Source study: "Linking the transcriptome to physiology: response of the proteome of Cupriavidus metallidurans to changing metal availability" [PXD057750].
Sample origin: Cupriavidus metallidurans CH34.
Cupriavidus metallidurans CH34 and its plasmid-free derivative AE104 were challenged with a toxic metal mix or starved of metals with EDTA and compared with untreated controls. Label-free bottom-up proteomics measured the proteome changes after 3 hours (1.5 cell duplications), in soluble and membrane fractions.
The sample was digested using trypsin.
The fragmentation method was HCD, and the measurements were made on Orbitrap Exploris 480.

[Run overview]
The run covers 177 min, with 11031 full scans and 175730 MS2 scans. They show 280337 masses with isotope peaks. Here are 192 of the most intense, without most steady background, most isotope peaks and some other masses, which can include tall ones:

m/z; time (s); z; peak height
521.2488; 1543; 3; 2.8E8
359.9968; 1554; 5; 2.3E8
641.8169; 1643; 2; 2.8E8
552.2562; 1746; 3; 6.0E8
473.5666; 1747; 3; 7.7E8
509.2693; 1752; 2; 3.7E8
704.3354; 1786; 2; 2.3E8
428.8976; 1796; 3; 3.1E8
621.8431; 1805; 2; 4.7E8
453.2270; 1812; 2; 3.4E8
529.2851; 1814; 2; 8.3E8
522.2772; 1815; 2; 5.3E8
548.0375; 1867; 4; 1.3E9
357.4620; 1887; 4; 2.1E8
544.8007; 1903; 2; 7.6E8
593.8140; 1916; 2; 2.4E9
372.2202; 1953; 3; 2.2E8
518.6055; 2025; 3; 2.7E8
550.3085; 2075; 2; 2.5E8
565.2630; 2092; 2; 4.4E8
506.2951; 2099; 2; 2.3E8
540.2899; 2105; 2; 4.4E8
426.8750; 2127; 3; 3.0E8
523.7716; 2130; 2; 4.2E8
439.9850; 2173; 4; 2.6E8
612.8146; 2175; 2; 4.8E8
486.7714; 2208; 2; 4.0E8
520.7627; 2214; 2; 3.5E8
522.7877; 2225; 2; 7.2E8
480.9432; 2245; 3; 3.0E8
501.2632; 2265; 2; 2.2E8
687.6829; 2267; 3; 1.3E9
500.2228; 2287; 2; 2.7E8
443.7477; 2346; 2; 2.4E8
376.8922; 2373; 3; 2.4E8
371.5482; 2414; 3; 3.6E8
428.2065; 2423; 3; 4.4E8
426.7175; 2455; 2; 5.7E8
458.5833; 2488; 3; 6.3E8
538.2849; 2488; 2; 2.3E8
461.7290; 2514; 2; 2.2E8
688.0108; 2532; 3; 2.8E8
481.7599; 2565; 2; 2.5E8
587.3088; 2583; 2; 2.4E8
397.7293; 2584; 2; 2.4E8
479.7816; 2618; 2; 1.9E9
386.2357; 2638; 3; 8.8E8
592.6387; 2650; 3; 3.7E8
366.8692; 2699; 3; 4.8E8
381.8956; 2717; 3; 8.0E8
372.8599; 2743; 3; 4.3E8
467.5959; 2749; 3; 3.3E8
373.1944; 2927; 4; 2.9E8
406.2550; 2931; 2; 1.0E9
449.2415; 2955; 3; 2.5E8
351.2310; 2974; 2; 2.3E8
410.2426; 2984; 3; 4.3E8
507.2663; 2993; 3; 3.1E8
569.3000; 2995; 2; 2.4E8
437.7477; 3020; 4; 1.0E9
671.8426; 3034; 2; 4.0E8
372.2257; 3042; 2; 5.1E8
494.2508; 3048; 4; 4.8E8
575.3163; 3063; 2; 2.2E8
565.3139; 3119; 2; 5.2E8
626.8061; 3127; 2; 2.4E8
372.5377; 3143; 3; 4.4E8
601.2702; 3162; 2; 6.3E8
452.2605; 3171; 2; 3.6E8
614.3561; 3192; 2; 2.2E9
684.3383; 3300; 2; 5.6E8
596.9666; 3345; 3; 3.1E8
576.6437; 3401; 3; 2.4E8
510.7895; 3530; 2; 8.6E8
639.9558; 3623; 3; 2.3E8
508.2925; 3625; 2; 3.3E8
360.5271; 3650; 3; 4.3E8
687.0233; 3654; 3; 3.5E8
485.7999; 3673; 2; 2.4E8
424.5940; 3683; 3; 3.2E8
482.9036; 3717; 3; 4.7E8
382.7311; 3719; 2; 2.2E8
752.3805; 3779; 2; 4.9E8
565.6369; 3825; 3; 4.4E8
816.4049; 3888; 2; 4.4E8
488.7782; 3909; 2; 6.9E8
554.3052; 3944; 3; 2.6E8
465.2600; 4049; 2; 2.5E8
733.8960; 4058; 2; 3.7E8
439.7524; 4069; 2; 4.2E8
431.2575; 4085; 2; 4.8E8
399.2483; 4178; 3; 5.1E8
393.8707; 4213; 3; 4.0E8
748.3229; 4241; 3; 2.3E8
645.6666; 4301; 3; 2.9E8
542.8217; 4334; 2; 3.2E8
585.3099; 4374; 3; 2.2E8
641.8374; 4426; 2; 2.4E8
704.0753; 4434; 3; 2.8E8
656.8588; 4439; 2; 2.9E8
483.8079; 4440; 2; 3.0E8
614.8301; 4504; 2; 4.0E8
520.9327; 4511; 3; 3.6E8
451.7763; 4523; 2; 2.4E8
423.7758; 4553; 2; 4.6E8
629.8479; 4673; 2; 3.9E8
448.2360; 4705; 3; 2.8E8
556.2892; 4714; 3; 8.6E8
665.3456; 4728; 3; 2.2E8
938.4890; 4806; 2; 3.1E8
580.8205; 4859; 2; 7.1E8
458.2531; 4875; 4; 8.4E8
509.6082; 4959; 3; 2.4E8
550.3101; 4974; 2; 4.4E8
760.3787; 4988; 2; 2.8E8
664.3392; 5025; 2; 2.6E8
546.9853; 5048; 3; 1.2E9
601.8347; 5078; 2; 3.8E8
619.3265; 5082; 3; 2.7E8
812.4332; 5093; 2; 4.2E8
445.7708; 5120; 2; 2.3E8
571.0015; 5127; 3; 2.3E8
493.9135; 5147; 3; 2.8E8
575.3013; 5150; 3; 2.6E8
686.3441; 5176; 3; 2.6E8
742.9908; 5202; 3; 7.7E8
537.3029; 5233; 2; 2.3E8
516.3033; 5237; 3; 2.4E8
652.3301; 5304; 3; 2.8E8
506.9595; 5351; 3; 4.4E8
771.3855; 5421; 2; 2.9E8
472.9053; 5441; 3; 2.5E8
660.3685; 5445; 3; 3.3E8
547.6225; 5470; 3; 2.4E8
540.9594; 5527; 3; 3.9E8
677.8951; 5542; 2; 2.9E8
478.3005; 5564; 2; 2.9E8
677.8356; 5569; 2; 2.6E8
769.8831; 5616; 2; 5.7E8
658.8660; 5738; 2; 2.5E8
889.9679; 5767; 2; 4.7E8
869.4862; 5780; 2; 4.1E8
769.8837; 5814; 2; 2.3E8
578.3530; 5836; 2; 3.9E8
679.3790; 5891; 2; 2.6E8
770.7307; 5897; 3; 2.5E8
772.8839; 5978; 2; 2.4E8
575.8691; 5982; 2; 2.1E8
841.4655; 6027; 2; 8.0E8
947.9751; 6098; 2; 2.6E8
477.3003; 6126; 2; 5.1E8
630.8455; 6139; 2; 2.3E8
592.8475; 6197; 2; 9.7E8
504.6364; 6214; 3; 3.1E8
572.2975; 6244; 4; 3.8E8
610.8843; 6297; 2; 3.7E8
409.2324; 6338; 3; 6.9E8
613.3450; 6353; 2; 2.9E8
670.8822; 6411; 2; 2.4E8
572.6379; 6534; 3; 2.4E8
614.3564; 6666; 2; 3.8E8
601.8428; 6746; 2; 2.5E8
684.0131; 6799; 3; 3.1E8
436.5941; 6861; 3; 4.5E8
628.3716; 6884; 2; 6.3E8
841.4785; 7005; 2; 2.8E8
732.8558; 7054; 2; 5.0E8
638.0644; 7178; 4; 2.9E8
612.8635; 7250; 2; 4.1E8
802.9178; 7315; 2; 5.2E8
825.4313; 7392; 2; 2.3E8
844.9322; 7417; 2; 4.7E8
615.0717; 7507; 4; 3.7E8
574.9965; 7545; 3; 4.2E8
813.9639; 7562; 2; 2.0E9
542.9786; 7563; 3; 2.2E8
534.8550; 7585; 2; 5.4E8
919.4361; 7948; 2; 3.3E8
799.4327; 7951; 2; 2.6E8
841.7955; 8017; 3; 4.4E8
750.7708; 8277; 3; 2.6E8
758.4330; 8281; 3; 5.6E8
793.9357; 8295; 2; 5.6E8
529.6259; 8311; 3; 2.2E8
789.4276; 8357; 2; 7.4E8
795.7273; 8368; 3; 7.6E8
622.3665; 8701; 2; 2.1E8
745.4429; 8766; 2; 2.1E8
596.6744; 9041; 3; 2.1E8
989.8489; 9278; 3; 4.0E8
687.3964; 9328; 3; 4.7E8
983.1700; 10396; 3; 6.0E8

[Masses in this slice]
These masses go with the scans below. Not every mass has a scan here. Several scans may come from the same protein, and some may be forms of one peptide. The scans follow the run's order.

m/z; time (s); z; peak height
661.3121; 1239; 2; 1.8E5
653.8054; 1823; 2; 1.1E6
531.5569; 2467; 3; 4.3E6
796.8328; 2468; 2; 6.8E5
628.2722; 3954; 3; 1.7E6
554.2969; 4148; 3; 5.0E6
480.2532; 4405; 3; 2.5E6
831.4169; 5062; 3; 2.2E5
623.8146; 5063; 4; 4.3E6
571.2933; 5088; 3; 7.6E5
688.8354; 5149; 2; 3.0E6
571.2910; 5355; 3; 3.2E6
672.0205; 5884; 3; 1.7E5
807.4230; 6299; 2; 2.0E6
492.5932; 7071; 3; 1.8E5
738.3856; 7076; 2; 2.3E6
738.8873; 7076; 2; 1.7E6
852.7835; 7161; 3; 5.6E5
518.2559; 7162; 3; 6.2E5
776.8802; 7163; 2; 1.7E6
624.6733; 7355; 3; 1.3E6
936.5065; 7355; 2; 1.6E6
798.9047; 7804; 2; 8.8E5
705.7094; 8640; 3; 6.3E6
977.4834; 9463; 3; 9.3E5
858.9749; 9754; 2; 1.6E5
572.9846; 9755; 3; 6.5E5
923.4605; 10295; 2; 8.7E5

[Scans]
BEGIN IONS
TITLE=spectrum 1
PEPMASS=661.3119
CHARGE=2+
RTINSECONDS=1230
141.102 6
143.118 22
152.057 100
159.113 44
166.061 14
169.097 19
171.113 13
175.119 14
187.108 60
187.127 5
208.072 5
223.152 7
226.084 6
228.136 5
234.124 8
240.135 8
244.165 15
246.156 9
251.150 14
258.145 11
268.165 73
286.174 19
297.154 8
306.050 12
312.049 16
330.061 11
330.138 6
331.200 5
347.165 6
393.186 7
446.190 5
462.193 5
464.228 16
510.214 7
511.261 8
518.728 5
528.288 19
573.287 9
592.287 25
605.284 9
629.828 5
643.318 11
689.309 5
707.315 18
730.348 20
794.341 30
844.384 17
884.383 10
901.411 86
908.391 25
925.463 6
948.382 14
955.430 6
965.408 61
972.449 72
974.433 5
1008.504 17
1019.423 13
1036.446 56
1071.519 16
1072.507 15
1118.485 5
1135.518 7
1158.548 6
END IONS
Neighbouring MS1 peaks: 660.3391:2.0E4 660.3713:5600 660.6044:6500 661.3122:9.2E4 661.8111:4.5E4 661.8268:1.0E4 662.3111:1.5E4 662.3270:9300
Suggested sequence: VSVAGNSDQAM[+15.9949]AR
Certainty: confident, 99%
Other candidates: none in contention
Ions assigned: internal-VA-28 = 143.118, a(2) = 159.113, b(2)-18 = 169.097, internal-VA = 171.113, y(1) = 175.119, b(2) = 187.108, internal-VAG = 228.136, internal-SVA-18 = 240.135, y(2) = 246.156, internal-SVA = 258.145, b(3)-18 = 268.165, b(3) = 286.174, internal-AGNS = 330.138, y(3) = 393.186, y(8)-17^2 = 446.190, y(4) = 464.228, y(10)-17^2 = 510.214, y(10)^2 = 518.728, y(5)-64 = 528.288, y(5) = 592.287, y(6)-64 = 643.318, y(6)-18 = 689.309, y(6) = 707.315, y(7)-64 = 730.348, y(7) = 794.341, y(9)-64 = 901.411, y(8) = 908.391, y(9)-17 = 948.382, y(9) = 965.408, y(10)-64 = 972.449, y(10)-17 = 1019.423, y(10) = 1036.446, y(11)-64 = 1071.519, y(11)-17 = 1118.485, y(11) = 1135.518, y(12)-64 = 1158.548

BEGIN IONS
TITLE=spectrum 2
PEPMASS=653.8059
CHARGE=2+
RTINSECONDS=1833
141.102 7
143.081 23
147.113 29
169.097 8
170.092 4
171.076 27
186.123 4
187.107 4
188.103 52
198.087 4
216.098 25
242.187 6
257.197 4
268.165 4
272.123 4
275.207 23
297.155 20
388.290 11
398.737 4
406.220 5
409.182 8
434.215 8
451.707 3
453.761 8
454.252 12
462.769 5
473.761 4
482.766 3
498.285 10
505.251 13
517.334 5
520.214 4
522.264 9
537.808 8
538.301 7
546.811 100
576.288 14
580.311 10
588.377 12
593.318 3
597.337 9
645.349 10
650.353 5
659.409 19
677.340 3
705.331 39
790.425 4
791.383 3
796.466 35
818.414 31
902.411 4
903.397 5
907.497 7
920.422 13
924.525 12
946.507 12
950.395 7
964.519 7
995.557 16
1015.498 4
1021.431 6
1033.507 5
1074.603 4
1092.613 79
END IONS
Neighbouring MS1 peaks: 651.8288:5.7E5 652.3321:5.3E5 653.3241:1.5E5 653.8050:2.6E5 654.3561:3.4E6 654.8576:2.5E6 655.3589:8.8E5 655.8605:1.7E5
Suggested sequence: VSVAGN[+0.9840]SDQAMAR
Certainty: tentative, 50%
Other candidates: none in contention
Ions assigned: b(2)-18 = 169.097, b(2) = 187.107, b(3)-18 = 268.165, y(5) = 576.288, y(9) = 950.395, y(10) = 1021.431

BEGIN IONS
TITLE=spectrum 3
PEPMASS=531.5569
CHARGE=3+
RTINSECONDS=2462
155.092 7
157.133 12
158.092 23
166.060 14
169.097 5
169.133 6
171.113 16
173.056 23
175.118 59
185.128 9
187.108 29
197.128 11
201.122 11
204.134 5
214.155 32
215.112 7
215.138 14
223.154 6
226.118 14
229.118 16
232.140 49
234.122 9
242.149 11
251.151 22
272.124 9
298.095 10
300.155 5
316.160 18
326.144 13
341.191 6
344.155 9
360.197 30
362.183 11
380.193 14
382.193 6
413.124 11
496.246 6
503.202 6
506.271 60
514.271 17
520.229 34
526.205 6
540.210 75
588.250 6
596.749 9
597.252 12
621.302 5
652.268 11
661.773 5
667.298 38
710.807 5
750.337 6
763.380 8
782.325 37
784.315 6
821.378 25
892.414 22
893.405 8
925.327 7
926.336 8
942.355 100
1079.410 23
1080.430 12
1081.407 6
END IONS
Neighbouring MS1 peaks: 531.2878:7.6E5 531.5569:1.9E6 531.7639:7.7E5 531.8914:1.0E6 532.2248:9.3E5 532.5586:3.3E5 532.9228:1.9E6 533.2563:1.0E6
Suggested sequence: GDVEIHC[+57.0215]DFC[+57.0215]GQR
Certainty: confident, 99%
Other candidates: none in contention
Ions assigned: y(1)-17 = 158.092, b(2) = 173.056, y(1) = 175.118, internal-VE-28 = 201.122, internal-IH-28 = 223.154, internal-VE = 229.118, internal-IH = 251.151, b(3) = 272.124, internal-HC[+57.0215] = 298.095, y(3) = 360.197, internal-EIH-18 = 362.183, internal-EIH = 380.193, internal-HC[+57.0215]D = 413.124, y(4)-17 = 503.202, y(4) = 520.229, internal-IHC[+57.0215]D = 526.205, y(8)^2 = 540.210, y(9)^2 = 596.749, y(9)^2 M+1 = 597.252, y(10)-18^2 = 652.268, y(5) = 667.298, y(11)^2 = 710.807, y(6) = 782.325, y(7)-17 = 925.327, y(7)-17 M+1 = 926.336, y(7) = 942.355, y(8) = 1079.410

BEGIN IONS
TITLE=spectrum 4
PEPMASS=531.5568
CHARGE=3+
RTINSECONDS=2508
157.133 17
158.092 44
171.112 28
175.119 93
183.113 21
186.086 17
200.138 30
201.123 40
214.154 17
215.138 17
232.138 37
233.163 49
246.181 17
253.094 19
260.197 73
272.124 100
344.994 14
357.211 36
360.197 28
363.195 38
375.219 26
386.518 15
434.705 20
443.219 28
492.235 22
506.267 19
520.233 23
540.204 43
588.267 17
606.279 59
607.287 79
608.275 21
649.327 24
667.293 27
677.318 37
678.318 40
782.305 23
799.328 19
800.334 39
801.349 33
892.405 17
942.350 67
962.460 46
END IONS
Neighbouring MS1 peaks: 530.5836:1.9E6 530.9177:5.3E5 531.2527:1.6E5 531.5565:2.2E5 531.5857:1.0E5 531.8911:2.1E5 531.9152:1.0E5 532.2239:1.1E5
Same precursor as scan 3. The peaks in common include that scan's b(3), y(1), y(3), y(4), y(5), y(7) and y(8)^2.
Suggested sequence: GDVEIHC[+57.0215]DFC[+57.0215]GQR
Certainty: confident, 99%
Other candidates: none in contention
Ions assigned: y(1)-17 = 158.092, y(1) = 175.119, b(3) = 272.124, y(3) = 360.197, y(4) = 520.233, y(8)^2 = 540.204, y(5) = 667.293, y(7) = 942.350
Likely also present: LFDDHGNIANESTR/3 at m/z 530.25, with y(3) = 363.195, y(5) = 606.279, y(6) = 677.318, b(7) = 799.328

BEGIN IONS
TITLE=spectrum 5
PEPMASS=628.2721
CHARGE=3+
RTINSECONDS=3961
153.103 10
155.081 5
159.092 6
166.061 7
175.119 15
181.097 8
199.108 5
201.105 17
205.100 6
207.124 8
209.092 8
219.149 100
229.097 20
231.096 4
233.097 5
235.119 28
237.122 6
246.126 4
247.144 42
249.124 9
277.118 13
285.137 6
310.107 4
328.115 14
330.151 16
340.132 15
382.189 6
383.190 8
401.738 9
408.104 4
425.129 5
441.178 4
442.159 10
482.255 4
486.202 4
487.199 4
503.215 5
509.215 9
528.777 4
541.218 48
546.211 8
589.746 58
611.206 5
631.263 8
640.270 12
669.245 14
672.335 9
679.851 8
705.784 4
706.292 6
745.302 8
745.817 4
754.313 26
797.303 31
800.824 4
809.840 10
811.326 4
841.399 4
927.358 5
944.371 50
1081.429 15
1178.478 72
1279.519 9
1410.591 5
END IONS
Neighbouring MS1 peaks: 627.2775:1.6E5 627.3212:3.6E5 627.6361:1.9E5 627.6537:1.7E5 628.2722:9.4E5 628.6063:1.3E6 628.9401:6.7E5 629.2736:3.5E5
Suggested sequence: VFEPMTPHFQC[+57.0215]SC[+57.0215]SR
Certainty: confident, 99%
Other candidates: none in contention
Ions assigned: y(1) = 175.119, internal-TP-18 = 181.097, internal-TP = 199.108, internal-MT-28 = 205.100, internal-PH-28 = 207.124, a(2) = 219.149, internal-MT = 233.097, internal-PH = 235.119, b(2) = 247.144, internal-FE-28 = 249.124, internal-FE = 277.118, internal-PMT = 330.151, internal-PHF = 382.189, y(12)^3 = 503.215, y(4) = 509.215, y(8)^2 = 541.218, y(9)^2 = 589.746, y(10)-18^2 = 631.263, y(10)^2 = 640.270, y(5) = 669.245, y(11)^2 = 705.784, y(11)^2 M+1 = 706.292, y(12)-18^2 = 745.302, y(12)^2 = 754.313, y(6) = 797.303, y(13)-18^2 = 809.840, b(13)^2 = 811.326, y(7) = 944.371, y(8) = 1081.429, y(9) = 1178.478, y(10) = 1279.519

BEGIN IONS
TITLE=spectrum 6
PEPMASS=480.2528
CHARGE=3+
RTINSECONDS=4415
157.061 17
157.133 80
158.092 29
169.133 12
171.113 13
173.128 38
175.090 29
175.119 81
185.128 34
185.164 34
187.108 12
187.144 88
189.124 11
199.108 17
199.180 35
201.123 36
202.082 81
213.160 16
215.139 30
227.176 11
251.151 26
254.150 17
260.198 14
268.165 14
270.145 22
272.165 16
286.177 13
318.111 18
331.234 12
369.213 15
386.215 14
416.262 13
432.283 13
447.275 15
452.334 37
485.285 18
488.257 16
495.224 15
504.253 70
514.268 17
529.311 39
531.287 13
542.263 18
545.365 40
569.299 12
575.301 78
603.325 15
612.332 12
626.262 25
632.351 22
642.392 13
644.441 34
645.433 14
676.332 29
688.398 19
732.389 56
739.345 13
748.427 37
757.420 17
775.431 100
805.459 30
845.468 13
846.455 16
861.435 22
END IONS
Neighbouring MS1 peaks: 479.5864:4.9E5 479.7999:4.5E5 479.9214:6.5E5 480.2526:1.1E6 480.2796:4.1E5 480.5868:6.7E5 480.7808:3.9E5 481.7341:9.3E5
Suggested sequence: FKDIPVIMC[+57.0215]TSK
Certainty: leaning, 65%
Other candidates: none in contention
Ions assigned: y(4) = 495.224, y(5) = 626.262, y(6) = 739.345
Likely also present: RFGIETTFVNPR/3 at m/z 479.59, with y(1) = 175.119, y(3) = 386.215, y(4) = 485.285, b(5) = 603.325, y(5) = 632.351

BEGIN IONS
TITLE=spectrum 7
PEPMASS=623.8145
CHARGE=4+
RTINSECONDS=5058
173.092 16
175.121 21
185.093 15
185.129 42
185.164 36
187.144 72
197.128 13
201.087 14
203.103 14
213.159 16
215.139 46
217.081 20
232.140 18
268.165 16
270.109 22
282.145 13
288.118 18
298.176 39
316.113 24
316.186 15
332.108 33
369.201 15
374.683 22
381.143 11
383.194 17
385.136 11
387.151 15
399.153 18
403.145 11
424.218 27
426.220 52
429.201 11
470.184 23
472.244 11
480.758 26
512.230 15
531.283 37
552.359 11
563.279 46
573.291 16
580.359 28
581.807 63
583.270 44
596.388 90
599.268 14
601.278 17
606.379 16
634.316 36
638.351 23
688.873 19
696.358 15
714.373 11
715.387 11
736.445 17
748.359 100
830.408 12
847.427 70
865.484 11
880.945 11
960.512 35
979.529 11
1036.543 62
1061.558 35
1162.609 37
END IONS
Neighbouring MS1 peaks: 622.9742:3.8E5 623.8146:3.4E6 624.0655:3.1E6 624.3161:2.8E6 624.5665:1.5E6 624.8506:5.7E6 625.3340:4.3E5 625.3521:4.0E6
Suggested sequence: IAEDATITDDATLTTLVNAHGHGR
Certainty: confident, 99%
Other candidates: none in contention
Ions assigned: internal-AT = 173.092, y(1) = 175.121, internal-TT-18 = 185.093, b(2) = 185.129, internal-LV-28 = 185.164, internal-TI-28 = 187.144, internal-TI-18 = 197.128, internal-AE = 201.087, internal-TT = 203.103, internal-LV = 213.159, internal-TI = 215.139, internal-TD = 217.081, y(2) = 232.140, internal-DAT-18 = 270.109, y(5)^2 = 282.145, internal-DAT = 288.118, internal-TIT-18 = 298.176, internal-AED = 316.113, internal-TIT = 316.186, internal-TDD = 332.108, y(3) = 369.201, y(7)^2 = 374.683, internal-AEDA = 387.151, internal-TDDA = 403.145, y(8)^2 = 424.218, y(4) = 426.220, b(4) = 429.201, y(9)-17^2 = 472.244, y(9)^2 = 480.758, y(10)^2 = 531.283, y(5) = 563.279, y(11)-17^2 = 573.291, y(11)^2 = 581.807, b(6)-18 = 583.270, b(6) = 601.278, y(6) = 634.316, y(12)^2 = 638.351, y(13)^2 = 688.873, b(7)-18 = 696.358, b(7) = 714.373, y(14)-18^2 = 715.387, y(7) = 748.359, y(8)-17 = 830.408, y(8) = 847.427, y(17)-18^2 = 880.945, y(9) = 960.512, y(10) = 1061.558, y(11) = 1162.609

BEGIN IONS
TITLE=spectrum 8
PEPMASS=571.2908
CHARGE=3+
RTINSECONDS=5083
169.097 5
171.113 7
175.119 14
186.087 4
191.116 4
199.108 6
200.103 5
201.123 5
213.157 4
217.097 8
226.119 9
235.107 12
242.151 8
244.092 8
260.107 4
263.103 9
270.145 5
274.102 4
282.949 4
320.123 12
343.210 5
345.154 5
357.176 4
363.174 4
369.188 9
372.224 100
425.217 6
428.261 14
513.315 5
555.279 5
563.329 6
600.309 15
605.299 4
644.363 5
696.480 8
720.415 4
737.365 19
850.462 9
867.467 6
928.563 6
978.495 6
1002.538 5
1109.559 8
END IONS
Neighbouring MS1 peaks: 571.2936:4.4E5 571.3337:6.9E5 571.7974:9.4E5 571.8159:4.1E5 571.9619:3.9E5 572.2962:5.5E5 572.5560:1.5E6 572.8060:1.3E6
Suggested sequence: FN[+0.9840]GALVMQLHGDGPVR
Certainty: fairly confident, 90%
Other candidates: none in contention
Ions assigned: y(1) = 175.119, a(2) = 235.107, internal-GAL = 242.151, internal-N[+0.9840]GA = 244.092, b(2) = 263.103, b(3) = 320.123, internal-N[+0.9840]GAL = 357.176, y(7)^2 = 369.188, y(4) = 428.261, y(10)^2 = 555.279, y(6) = 600.309, y(7) = 737.365, y(8) = 850.462, y(9) = 978.495, y(10) = 1109.559

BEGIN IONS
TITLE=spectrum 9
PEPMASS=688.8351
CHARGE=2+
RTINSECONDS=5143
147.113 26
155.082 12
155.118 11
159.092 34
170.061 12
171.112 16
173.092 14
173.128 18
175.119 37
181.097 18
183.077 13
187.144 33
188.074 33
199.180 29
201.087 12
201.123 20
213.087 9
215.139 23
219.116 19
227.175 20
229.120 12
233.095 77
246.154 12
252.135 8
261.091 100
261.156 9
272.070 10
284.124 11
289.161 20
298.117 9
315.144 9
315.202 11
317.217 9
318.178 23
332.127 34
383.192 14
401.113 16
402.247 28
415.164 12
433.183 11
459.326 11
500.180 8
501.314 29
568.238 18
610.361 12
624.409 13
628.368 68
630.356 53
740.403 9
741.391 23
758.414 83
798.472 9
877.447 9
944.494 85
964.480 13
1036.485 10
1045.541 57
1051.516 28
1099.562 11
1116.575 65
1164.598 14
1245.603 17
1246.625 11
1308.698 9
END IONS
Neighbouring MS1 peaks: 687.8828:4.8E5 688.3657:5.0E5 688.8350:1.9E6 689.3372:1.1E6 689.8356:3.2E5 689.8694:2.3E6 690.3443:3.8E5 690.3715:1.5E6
Suggested sequence: MEATWQEVLNR
Certainty: confident, 99%
Other candidates: none in contention
Ions assigned: internal-AT-18 = 155.082, immonium W = 159.092, internal-AT = 173.092, y(1) = 175.119, internal-EA-18 = 183.077, internal-EA = 201.087, internal-EV-28 = 201.123, internal-EV = 229.120, a(2) = 233.095, b(2) = 261.091, y(2) = 289.161, internal-WQ = 315.144, b(3) = 332.127, y(3) = 402.247, b(4)-18 = 415.164, y(4) = 501.314, y(5) = 630.356, y(6)-18 = 740.403, y(6)-17 = 741.391, y(6) = 758.414, y(7) = 944.494, y(8) = 1045.541, y(9)-17 = 1099.562, y(9) = 1116.575

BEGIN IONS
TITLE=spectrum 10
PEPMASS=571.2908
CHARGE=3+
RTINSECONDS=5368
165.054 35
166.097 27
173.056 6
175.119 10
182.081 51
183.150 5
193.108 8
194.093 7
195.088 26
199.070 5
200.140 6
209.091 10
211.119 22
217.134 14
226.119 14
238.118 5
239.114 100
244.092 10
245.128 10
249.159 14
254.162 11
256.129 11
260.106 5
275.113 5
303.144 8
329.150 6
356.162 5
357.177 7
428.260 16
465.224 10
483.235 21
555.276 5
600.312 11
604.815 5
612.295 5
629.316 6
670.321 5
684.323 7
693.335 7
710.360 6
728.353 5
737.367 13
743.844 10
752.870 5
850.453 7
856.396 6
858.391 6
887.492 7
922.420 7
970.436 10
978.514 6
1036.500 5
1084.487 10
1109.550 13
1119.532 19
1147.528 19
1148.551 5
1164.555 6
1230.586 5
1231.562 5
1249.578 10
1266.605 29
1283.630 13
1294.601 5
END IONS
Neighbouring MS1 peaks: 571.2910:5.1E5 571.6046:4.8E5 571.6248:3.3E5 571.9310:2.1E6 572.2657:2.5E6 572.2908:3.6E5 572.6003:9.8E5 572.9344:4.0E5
Same precursor as scan 8, but 5 min later. Recurring here: scan 8's y(1), y(4), y(6), y(7), y(8), y(9), y(10) and y(10)^2.
Suggested sequence: FN[+0.9840]GALVMQLHGDGPVR
Certainty: fairly confident, 90%
Other candidates: none in contention
Ions assigned: y(1) = 175.119, y(4) = 428.260, y(10)^2 = 555.276, y(6) = 600.312, y(11)^2 = 604.815, y(7) = 737.367, y(8) = 850.453, y(9) = 978.514, y(10) = 1109.550, b(12)-18 = 1266.605

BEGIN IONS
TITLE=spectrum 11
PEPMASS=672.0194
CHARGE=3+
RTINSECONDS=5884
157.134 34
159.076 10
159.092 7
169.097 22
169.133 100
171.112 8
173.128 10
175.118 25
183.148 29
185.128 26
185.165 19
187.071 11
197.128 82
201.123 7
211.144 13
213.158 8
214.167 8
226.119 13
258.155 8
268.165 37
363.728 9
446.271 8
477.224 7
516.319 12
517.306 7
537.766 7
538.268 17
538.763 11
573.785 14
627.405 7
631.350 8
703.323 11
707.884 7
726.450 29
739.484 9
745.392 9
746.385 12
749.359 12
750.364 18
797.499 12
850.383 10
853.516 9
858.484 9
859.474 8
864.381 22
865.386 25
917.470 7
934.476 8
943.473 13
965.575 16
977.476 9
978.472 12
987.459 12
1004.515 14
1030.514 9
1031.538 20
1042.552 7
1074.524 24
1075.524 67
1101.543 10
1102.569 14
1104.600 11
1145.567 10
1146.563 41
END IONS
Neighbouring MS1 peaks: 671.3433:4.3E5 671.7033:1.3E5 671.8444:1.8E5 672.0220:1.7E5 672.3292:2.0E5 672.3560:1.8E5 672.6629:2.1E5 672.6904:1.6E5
Suggested sequence: no reliable match

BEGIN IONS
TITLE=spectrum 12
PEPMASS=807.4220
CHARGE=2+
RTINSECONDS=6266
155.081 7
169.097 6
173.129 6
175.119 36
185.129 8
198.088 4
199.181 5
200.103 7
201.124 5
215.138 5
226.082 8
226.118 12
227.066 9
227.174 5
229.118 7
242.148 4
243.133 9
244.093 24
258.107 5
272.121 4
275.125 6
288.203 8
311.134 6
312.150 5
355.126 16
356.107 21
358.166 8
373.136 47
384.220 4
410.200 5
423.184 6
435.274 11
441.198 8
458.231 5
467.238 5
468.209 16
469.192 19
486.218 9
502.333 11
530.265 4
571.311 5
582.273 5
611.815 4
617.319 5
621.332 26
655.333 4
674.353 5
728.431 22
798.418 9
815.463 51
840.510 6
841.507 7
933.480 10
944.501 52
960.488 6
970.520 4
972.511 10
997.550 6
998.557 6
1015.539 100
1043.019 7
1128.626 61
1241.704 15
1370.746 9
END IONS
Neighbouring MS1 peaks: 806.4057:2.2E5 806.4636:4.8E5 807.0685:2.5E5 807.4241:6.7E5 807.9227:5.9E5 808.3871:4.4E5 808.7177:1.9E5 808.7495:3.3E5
Suggested sequence: QDELLAESPETLLR
Certainty: confident, 99%
Other candidates: none in contention
Ions assigned: y(1) = 175.119, internal-LA = 185.129, internal-LL-28 = 199.181, internal-TL = 215.138, b(2)-18 = 226.082, b(2)-17 = 227.066, internal-LL = 227.174, internal-EL = 243.133, b(2) = 244.093, y(2) = 288.203, b(3)-18 = 355.126, b(3)-17 = 356.107, b(3) = 373.136, b(4)-18 = 468.209, b(4)-17 = 469.192, b(4) = 486.218, y(4) = 502.333, b(5)-17 = 582.273, y(6) = 728.431, p-18^2 = 798.418, y(7) = 815.463, y(8) = 944.501, y(9) = 1015.539, y(10) = 1128.626, y(11) = 1241.704, y(12) = 1370.746

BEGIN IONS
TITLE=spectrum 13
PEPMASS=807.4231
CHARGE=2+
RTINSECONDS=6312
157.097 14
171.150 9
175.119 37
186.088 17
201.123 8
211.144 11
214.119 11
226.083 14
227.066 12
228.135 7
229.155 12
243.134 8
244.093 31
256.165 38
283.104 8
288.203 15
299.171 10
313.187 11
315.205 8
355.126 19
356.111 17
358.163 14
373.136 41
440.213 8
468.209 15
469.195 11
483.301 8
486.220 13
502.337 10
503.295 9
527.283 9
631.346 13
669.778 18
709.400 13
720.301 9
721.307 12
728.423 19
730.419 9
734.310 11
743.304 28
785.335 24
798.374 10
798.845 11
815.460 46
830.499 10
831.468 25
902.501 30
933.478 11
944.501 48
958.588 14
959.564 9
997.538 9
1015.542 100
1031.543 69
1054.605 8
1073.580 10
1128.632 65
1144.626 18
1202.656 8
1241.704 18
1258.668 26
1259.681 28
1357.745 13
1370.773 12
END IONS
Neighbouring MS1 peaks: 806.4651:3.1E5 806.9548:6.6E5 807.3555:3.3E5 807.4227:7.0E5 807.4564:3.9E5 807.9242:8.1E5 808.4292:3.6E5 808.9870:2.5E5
The same precursor as scan 12. The peaks in common include that scan's y(4), y(6), y(7), y(8), y(9), y(10), y(11) and y(12).
Suggested sequence: QDELLAESPETLLR
Certainty: confident, 99%
Other candidates: none in contention
Ions assigned: y(1) = 175.119, b(2)-18 = 226.083, b(2)-17 = 227.066, internal-EL = 243.134, b(2) = 244.093, y(2) = 288.203, b(3)-18 = 355.126, b(3)-17 = 356.111, internal-DEL = 358.163, b(3) = 373.136, b(4)-18 = 468.209, b(4)-17 = 469.195, b(4) = 486.220, y(4) = 502.337, y(6) = 728.423, y(7) = 815.460, y(8) = 944.501, y(9)-18 = 997.538, y(9) = 1015.542, y(10) = 1128.632, y(11) = 1241.704, y(12) = 1370.773

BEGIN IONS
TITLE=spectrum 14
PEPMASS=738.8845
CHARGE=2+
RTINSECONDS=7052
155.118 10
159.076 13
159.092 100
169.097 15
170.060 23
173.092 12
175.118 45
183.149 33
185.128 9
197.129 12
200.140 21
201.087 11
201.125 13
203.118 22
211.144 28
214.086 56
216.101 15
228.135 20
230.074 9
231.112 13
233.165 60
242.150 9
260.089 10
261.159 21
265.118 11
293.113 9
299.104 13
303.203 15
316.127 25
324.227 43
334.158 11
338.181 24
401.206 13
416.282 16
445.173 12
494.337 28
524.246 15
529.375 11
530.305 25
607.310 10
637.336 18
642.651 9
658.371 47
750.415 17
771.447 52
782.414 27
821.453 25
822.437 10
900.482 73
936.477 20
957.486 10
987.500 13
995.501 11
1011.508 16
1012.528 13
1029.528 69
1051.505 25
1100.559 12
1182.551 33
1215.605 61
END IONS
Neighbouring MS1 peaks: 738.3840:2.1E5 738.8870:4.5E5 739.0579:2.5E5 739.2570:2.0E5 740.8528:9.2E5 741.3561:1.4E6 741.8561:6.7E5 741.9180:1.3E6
Suggested sequence: LFWEELQNAGLR selected as M+1
Certainty: confident, 99%
Other candidates: none in contention
Ions assigned: immonium W = 159.092, y(1) = 175.118, a(2) = 233.165, internal-LQ = 242.150, b(2) = 261.159, internal-WE = 316.127, internal-WEE = 445.173, y(5) = 530.305, y(6) = 658.371, y(7) = 771.447, y(8) = 900.482, y(9)-18 = 1011.508, y(9) = 1029.528, y(10) = 1215.605

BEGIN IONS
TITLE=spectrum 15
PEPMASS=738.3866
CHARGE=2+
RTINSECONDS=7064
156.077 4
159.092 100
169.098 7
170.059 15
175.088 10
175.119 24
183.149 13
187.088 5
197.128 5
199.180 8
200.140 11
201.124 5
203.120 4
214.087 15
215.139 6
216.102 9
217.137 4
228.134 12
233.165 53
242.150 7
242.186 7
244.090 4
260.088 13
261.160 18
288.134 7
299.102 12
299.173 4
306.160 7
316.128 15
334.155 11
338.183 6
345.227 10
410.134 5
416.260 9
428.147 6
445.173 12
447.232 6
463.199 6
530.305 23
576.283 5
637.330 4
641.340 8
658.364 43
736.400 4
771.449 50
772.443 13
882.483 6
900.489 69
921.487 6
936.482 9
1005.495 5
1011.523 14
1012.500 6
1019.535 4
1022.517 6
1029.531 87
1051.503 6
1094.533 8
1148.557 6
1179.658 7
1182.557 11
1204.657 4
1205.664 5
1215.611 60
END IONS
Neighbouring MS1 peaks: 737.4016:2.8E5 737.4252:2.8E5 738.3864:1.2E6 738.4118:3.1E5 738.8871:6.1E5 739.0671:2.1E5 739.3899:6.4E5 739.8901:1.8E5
Suggested sequence: LFWEELQNAGLR
Certainty: confident, 99%
Other candidates: none in contention
Ions assigned: immonium W = 159.092, y(1) = 175.119, a(2) = 233.165, internal-LQ = 242.150, b(2) = 261.160, internal-WE-28 = 288.134, internal-FW-28 = 306.160, internal-WE = 316.128, internal-FW = 334.155, y(3) = 345.227, y(4) = 416.260, internal-WEE = 445.173, internal-FWE = 463.199, y(5) = 530.305, b(4) = 576.283, y(6)-17 = 641.340, y(6) = 658.364, y(7) = 771.449, y(8)-18 = 882.483, y(8) = 900.489, y(9)-18 = 1011.523, y(9)-17 = 1012.500, y(9) = 1029.531, y(10) = 1215.611

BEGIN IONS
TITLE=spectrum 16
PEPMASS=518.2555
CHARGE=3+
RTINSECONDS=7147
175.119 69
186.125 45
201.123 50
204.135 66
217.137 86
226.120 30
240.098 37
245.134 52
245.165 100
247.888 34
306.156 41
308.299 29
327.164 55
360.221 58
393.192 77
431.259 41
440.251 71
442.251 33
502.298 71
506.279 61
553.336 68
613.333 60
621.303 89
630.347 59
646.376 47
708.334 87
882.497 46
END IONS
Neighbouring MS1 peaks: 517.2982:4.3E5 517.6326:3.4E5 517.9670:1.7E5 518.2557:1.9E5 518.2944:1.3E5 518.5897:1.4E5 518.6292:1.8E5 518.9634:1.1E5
Suggested sequence: MLVVEC[+57.0215]LSDLSMR
Certainty: confident, 99%
Other candidates: none in contention
Ions assigned: y(1) = 175.119, a(2) = 217.137, b(2) = 245.134, y(2) = 306.156, y(3) = 393.192, y(4) = 506.279, y(5) = 621.303, y(6) = 708.334
Likely also present: SPAALLEQLQAAGVGK/3 at m/z 518.29, with y(2) = 204.135, b(4) = 327.164, y(4) = 360.221, y(5) = 431.259, b(5) = 440.251, y(6) = 502.298, b(6) = 553.336

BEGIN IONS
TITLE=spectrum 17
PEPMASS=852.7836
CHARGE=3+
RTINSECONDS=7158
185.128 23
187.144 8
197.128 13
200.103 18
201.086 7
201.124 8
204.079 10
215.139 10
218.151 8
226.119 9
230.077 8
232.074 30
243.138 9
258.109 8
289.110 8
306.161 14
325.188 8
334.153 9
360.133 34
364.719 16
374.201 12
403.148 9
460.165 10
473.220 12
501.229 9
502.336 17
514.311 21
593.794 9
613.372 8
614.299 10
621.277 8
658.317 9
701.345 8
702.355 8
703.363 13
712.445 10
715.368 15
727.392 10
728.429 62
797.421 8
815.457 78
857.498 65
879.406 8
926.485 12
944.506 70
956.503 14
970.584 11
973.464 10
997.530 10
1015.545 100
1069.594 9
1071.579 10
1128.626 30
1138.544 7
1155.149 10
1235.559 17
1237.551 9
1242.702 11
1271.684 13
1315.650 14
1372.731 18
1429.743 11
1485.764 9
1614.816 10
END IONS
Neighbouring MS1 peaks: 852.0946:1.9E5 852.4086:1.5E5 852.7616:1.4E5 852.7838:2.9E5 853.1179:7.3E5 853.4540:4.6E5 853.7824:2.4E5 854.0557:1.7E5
Against scan 13, this peptide measures about 942.50 Da heavier. The peaks in common include that scan's y(4), y(6), y(7), y(8), y(9) and y(10). Shifted by that mass: scan 13's b(3) to 1315.650 (b(12) here).
Suggested sequence: AC[+57.0215]QLGATLKQDELLAESPETLLR
Certainty: confident, 99%
Other candidates: none in contention
Ions assigned: internal-LA = 185.128, internal-TL-28 = 187.144, internal-TL-18 = 197.128, internal-AE = 201.086, a(2) = 204.079, internal-TL = 215.139, b(2) = 232.074, b(3) = 360.133, y(6)^2 = 364.719, b(4) = 473.220, internal-KQDE = 501.229, y(4) = 502.336, b(11)^2 = 593.794, y(5)-18 = 613.372, b(12)^2 = 658.317, y(6) = 728.429, y(7) = 815.457, b(9)-17 = 926.485, y(8) = 944.506, y(9)-18 = 997.530, y(9) = 1015.545, b(10) = 1071.579, y(10) = 1128.626, b(12) = 1315.650, y(13) = 1485.764

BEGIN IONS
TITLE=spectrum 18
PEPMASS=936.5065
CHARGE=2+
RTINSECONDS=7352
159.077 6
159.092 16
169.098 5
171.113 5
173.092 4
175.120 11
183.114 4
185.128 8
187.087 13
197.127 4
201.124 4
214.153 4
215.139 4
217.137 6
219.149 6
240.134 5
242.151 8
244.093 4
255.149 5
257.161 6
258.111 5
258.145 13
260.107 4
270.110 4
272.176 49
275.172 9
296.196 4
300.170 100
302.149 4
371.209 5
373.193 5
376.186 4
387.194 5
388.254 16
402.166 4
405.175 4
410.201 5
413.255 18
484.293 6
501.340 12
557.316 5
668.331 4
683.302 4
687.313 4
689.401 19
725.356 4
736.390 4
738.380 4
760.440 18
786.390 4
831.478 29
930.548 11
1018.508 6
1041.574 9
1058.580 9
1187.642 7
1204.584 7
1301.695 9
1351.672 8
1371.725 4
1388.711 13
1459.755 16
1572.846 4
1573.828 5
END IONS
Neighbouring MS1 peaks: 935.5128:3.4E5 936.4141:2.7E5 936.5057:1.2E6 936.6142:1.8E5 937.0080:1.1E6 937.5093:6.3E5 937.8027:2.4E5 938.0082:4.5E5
Suggested sequence: LWLASNEQVAAGMLLQK
Certainty: confident, 99%
Other candidates: none in contention
Ions assigned: internal-AS = 159.077, immonium W = 159.092, internal-VA = 171.113, internal-LA = 185.128, internal-LQ-28 = 214.153, internal-LQ = 242.151, internal-NE = 244.093, y(2)-18 = 257.161, internal-EQ = 258.111, y(2)-17 = 258.145, internal-AGM = 260.107, a(2) = 272.176, y(2) = 275.172, b(2) = 300.170, internal-WLA = 371.209, internal-AGML = 373.193, y(3) = 388.254, b(3) = 413.255, b(4) = 484.293, y(4) = 501.340, y(6) = 689.401, y(7) = 760.440, y(8) = 831.478, y(9) = 930.548, y(10)-17 = 1041.574, y(11) = 1187.642, y(12) = 1301.695, y(13) = 1388.711, y(14) = 1459.755, y(15) = 1572.846

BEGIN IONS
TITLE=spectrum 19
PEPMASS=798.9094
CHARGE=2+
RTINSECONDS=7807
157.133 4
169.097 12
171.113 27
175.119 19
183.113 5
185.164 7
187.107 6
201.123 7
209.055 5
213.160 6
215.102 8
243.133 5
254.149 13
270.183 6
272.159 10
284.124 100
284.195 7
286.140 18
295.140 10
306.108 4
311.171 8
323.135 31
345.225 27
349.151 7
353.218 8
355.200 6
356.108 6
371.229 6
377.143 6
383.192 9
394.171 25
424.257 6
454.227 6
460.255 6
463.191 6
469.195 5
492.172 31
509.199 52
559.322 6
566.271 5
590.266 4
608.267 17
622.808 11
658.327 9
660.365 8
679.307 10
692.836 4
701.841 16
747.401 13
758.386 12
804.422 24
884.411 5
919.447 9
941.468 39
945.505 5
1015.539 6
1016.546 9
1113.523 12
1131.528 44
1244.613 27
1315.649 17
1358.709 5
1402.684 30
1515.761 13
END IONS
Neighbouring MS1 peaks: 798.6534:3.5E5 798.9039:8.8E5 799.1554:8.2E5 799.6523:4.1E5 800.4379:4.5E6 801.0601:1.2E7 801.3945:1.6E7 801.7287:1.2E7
Compared with scan 12, this peptide measures about 17.03 Da lighter. The peaks in common include that scan's y(1) and y(9). Shifted by that mass: scan 12's b(3) to 356.108, b(4) to 469.195.
Suggested sequence: [-17.0265]-QDELLAESPETLLR
Certainty: fairly confident, 90%
Other candidates: none in contention
Ions assigned: y(1) = 175.119, b(2)-18 = 209.055, b(3) = 356.108, b(4) = 469.195, y(9) = 1015.539

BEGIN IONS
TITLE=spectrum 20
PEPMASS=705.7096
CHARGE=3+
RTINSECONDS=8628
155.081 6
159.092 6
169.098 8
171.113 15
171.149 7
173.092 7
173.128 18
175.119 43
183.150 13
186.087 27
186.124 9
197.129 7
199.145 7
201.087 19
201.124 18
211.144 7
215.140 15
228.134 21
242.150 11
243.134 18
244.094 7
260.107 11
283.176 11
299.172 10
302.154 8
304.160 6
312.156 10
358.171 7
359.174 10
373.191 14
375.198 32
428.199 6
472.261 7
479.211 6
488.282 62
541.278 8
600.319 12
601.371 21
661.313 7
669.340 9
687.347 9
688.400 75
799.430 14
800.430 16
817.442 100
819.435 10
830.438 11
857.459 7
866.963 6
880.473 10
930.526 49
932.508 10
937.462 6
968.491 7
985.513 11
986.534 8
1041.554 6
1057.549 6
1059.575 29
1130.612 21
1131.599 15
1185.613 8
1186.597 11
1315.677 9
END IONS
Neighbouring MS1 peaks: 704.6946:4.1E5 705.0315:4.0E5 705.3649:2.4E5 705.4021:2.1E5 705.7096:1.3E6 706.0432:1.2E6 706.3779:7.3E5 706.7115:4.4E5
Suggested sequence: VAGMLQSLGQAEIESIIAER
Certainty: confident, 99%
Other candidates: none in contention
Ions assigned: b(2) = 171.113, internal-AE-28 = 173.092, internal-SL-28 = 173.128, y(1) = 175.119, internal-GQ = 186.087, internal-AE = 201.087, internal-SL = 201.124, internal-EI-28 = 215.140, b(3) = 228.134, internal-LQ = 242.150, internal-EI = 243.134, internal-AGM = 260.107, internal-LGQ = 299.172, internal-GML = 302.154, y(2) = 304.160, y(3)-17 = 358.171, b(4) = 359.174, internal-MLQ = 373.191, y(3) = 375.198, b(5) = 472.261, y(4) = 488.282, b(6) = 600.319, y(5) = 601.371, b(7)-18 = 669.340, b(7) = 687.347, y(6) = 688.400, y(7)-18 = 799.430, b(8) = 800.430, y(7) = 817.442, b(9) = 857.459, y(8) = 930.526, b(10)-17 = 968.491, b(10) = 985.513, y(9)-18 = 1041.554, y(9) = 1059.575, y(10) = 1130.612, y(12) = 1315.677

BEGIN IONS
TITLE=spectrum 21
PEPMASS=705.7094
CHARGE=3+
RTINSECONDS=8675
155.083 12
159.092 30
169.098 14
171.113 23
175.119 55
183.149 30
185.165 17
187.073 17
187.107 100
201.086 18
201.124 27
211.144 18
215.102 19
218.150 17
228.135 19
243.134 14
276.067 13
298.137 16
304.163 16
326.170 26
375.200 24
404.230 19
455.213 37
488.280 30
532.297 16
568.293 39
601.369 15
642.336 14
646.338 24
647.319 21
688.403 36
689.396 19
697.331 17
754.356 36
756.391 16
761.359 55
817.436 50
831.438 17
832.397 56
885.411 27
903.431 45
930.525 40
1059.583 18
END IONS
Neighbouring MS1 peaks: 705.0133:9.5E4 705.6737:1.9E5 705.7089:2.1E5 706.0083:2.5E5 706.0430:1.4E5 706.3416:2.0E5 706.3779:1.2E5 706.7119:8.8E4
The same precursor as scan 20. Recurring here: that scan's y(2), y(3), y(4), y(5), y(6), y(7), y(8) and y(9).
Suggested sequence: VAGMLQSLGQAEIESIIAER
Certainty: confident, 99%
Other candidates: none in contention
Ions assigned: b(2) = 171.113, y(1) = 175.119, b(3) = 228.135, y(2) = 304.163, y(3) = 375.200, y(4) = 488.280, y(5) = 601.369, y(6) = 688.403, y(7) = 817.436, y(8) = 930.525, y(9) = 1059.583

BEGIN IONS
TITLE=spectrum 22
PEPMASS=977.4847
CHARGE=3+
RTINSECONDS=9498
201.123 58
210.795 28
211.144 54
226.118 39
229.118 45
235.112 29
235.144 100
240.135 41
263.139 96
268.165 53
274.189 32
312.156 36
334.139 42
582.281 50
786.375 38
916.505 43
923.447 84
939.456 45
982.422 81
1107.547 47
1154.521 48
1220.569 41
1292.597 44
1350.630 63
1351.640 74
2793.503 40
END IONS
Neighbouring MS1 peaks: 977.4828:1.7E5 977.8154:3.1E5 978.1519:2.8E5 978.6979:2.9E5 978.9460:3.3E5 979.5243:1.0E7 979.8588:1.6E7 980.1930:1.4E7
Suggested sequence: YVFDPVDAAQLFTLPVATGAGEGAQQQH
Certainty: tentative, 60%
Other candidates: none in contention
Ions assigned: a(2) = 235.144, b(2) = 263.139, internal-PVA = 268.165, internal-DPV = 312.156, y(10) = 982.422, y(12) = 1154.521, y(14) = 1350.630, y(14) M+1 = 1351.640

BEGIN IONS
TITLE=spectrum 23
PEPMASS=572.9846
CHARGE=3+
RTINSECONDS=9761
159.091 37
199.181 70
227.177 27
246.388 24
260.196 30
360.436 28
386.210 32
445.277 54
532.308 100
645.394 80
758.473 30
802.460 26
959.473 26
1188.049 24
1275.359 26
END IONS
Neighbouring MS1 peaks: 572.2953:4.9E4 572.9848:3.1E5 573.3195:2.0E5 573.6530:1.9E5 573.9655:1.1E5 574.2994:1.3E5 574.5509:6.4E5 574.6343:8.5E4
Suggested sequence: LLGEMMAAAALLSANLK
Certainty: fairly confident, 90%
Other candidates: none in contention
Ions assigned: a(2) = 199.181, b(2) = 227.177, y(2) = 260.196, y(4) = 445.277, y(5) = 532.308, y(6) = 645.394, y(7) = 758.473, b(10) = 959.473

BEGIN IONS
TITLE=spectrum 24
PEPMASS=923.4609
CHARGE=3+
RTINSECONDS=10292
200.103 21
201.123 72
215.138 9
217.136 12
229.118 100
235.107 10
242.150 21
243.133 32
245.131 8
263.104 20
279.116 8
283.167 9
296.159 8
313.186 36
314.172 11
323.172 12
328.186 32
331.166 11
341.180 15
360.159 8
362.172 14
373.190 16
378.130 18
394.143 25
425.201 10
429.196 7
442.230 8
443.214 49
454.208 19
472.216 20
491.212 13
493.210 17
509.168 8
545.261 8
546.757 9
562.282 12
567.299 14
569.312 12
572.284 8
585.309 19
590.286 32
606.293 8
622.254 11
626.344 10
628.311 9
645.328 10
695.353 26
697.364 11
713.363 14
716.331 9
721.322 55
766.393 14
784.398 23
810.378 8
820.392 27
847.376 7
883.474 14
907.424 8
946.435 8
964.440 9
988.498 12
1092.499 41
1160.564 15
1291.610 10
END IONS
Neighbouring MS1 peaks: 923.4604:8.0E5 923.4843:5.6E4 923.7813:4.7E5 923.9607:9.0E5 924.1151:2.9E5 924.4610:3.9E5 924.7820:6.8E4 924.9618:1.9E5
Suggested sequence: LEADAFDLILMDVVMPGQN[+0.9840]GYQATR
Certainty: doubtful, 35%
Other candidates: none in contention
Ions assigned: a(2) = 215.138, b(2) = 243.133, b(3)-18 = 296.159, b(3) = 314.172, b(4) = 429.196, y(10)^2 = 546.757, y(6) = 695.353, y(7) = 810.378, b(9) = 988.498, y(10) = 1092.499

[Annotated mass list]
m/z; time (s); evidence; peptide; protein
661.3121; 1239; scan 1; VSVAGNSDQAM[+15.9949]AR; pilH
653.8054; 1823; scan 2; VSVAGN[+0.9840]SDQAMAR (only a guess); pilH, if the peptide is right
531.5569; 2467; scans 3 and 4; GDVEIHC[+57.0215]DFC[+57.0215]GQR; hslO
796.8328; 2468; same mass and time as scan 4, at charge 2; GDVEIHC[+57.0215]DFC[+57.0215]GQR; hslO
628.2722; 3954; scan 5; VFEPMTPHFQC[+57.0215]SC[+57.0215]SR; hslO
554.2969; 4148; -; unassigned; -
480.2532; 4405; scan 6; FKDIPVIMC[+57.0215]TSK (uncertain); pilH, if the peptide is right
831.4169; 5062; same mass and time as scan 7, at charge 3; IAEDATITDDATLTTLVNAHGHGR; hslO
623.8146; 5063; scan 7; IAEDATITDDATLTTLVNAHGHGR; hslO
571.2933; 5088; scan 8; FN[+0.9840]GALVMQLHGDGPVR; hslO
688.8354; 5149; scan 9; MEATWQEVLNR; hslO
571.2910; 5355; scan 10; FN[+0.9840]GALVMQLHGDGPVR; hslO
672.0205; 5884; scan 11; unassigned; -
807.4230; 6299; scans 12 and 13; QDELLAESPETLLR; hslO
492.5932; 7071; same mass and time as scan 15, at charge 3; LFWEELQNAGLR; hslO
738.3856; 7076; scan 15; LFWEELQNAGLR; hslO
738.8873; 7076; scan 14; LFWEELQNAGLR selected as M+1; hslO
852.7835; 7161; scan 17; AC[+57.0215]QLGATLKQDELLAESPETLLR; hslO
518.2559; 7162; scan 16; MLVVEC[+57.0215]LSDLSMR; hslO
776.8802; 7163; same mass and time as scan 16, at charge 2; MLVVEC[+57.0215]LSDLSMR; hslO
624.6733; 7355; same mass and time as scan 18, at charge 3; LWLASNEQVAAGMLLQK; hslO
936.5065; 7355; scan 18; LWLASNEQVAAGMLLQK; hslO
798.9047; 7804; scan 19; [-17.0265]-QDELLAESPETLLR; hslO
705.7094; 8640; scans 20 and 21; VAGMLQSLGQAEIESIIAER; hslO
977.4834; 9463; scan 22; YVFDPVDAAQLFTLPVATGAGEGAQQQH (uncertain); hslO, if the peptide is right
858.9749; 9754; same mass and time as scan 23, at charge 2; LLGEMMAAAALLSANLK; hslO
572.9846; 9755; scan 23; LLGEMMAAAALLSANLK; hslO
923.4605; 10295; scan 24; LEADAFDLILMDVVMPGQN[+0.9840]GYQATR (only a guess); pilH, if the peptide is right

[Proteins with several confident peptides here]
- Scans 3, 4, 5, 7, 8, 9, 10, 12, 13, 14, 15, 16, 17, 18, 19, 20, 21 and 23: 12 peptides of Heat shock protein (Hsp33-like) (hslO, Q1LPI2). These scans cover residues 27-37, 47-92, 97-120, 171-187, 221-243, 245-271 and 274-306 of its 334 residues. Scan 22 may belong here too.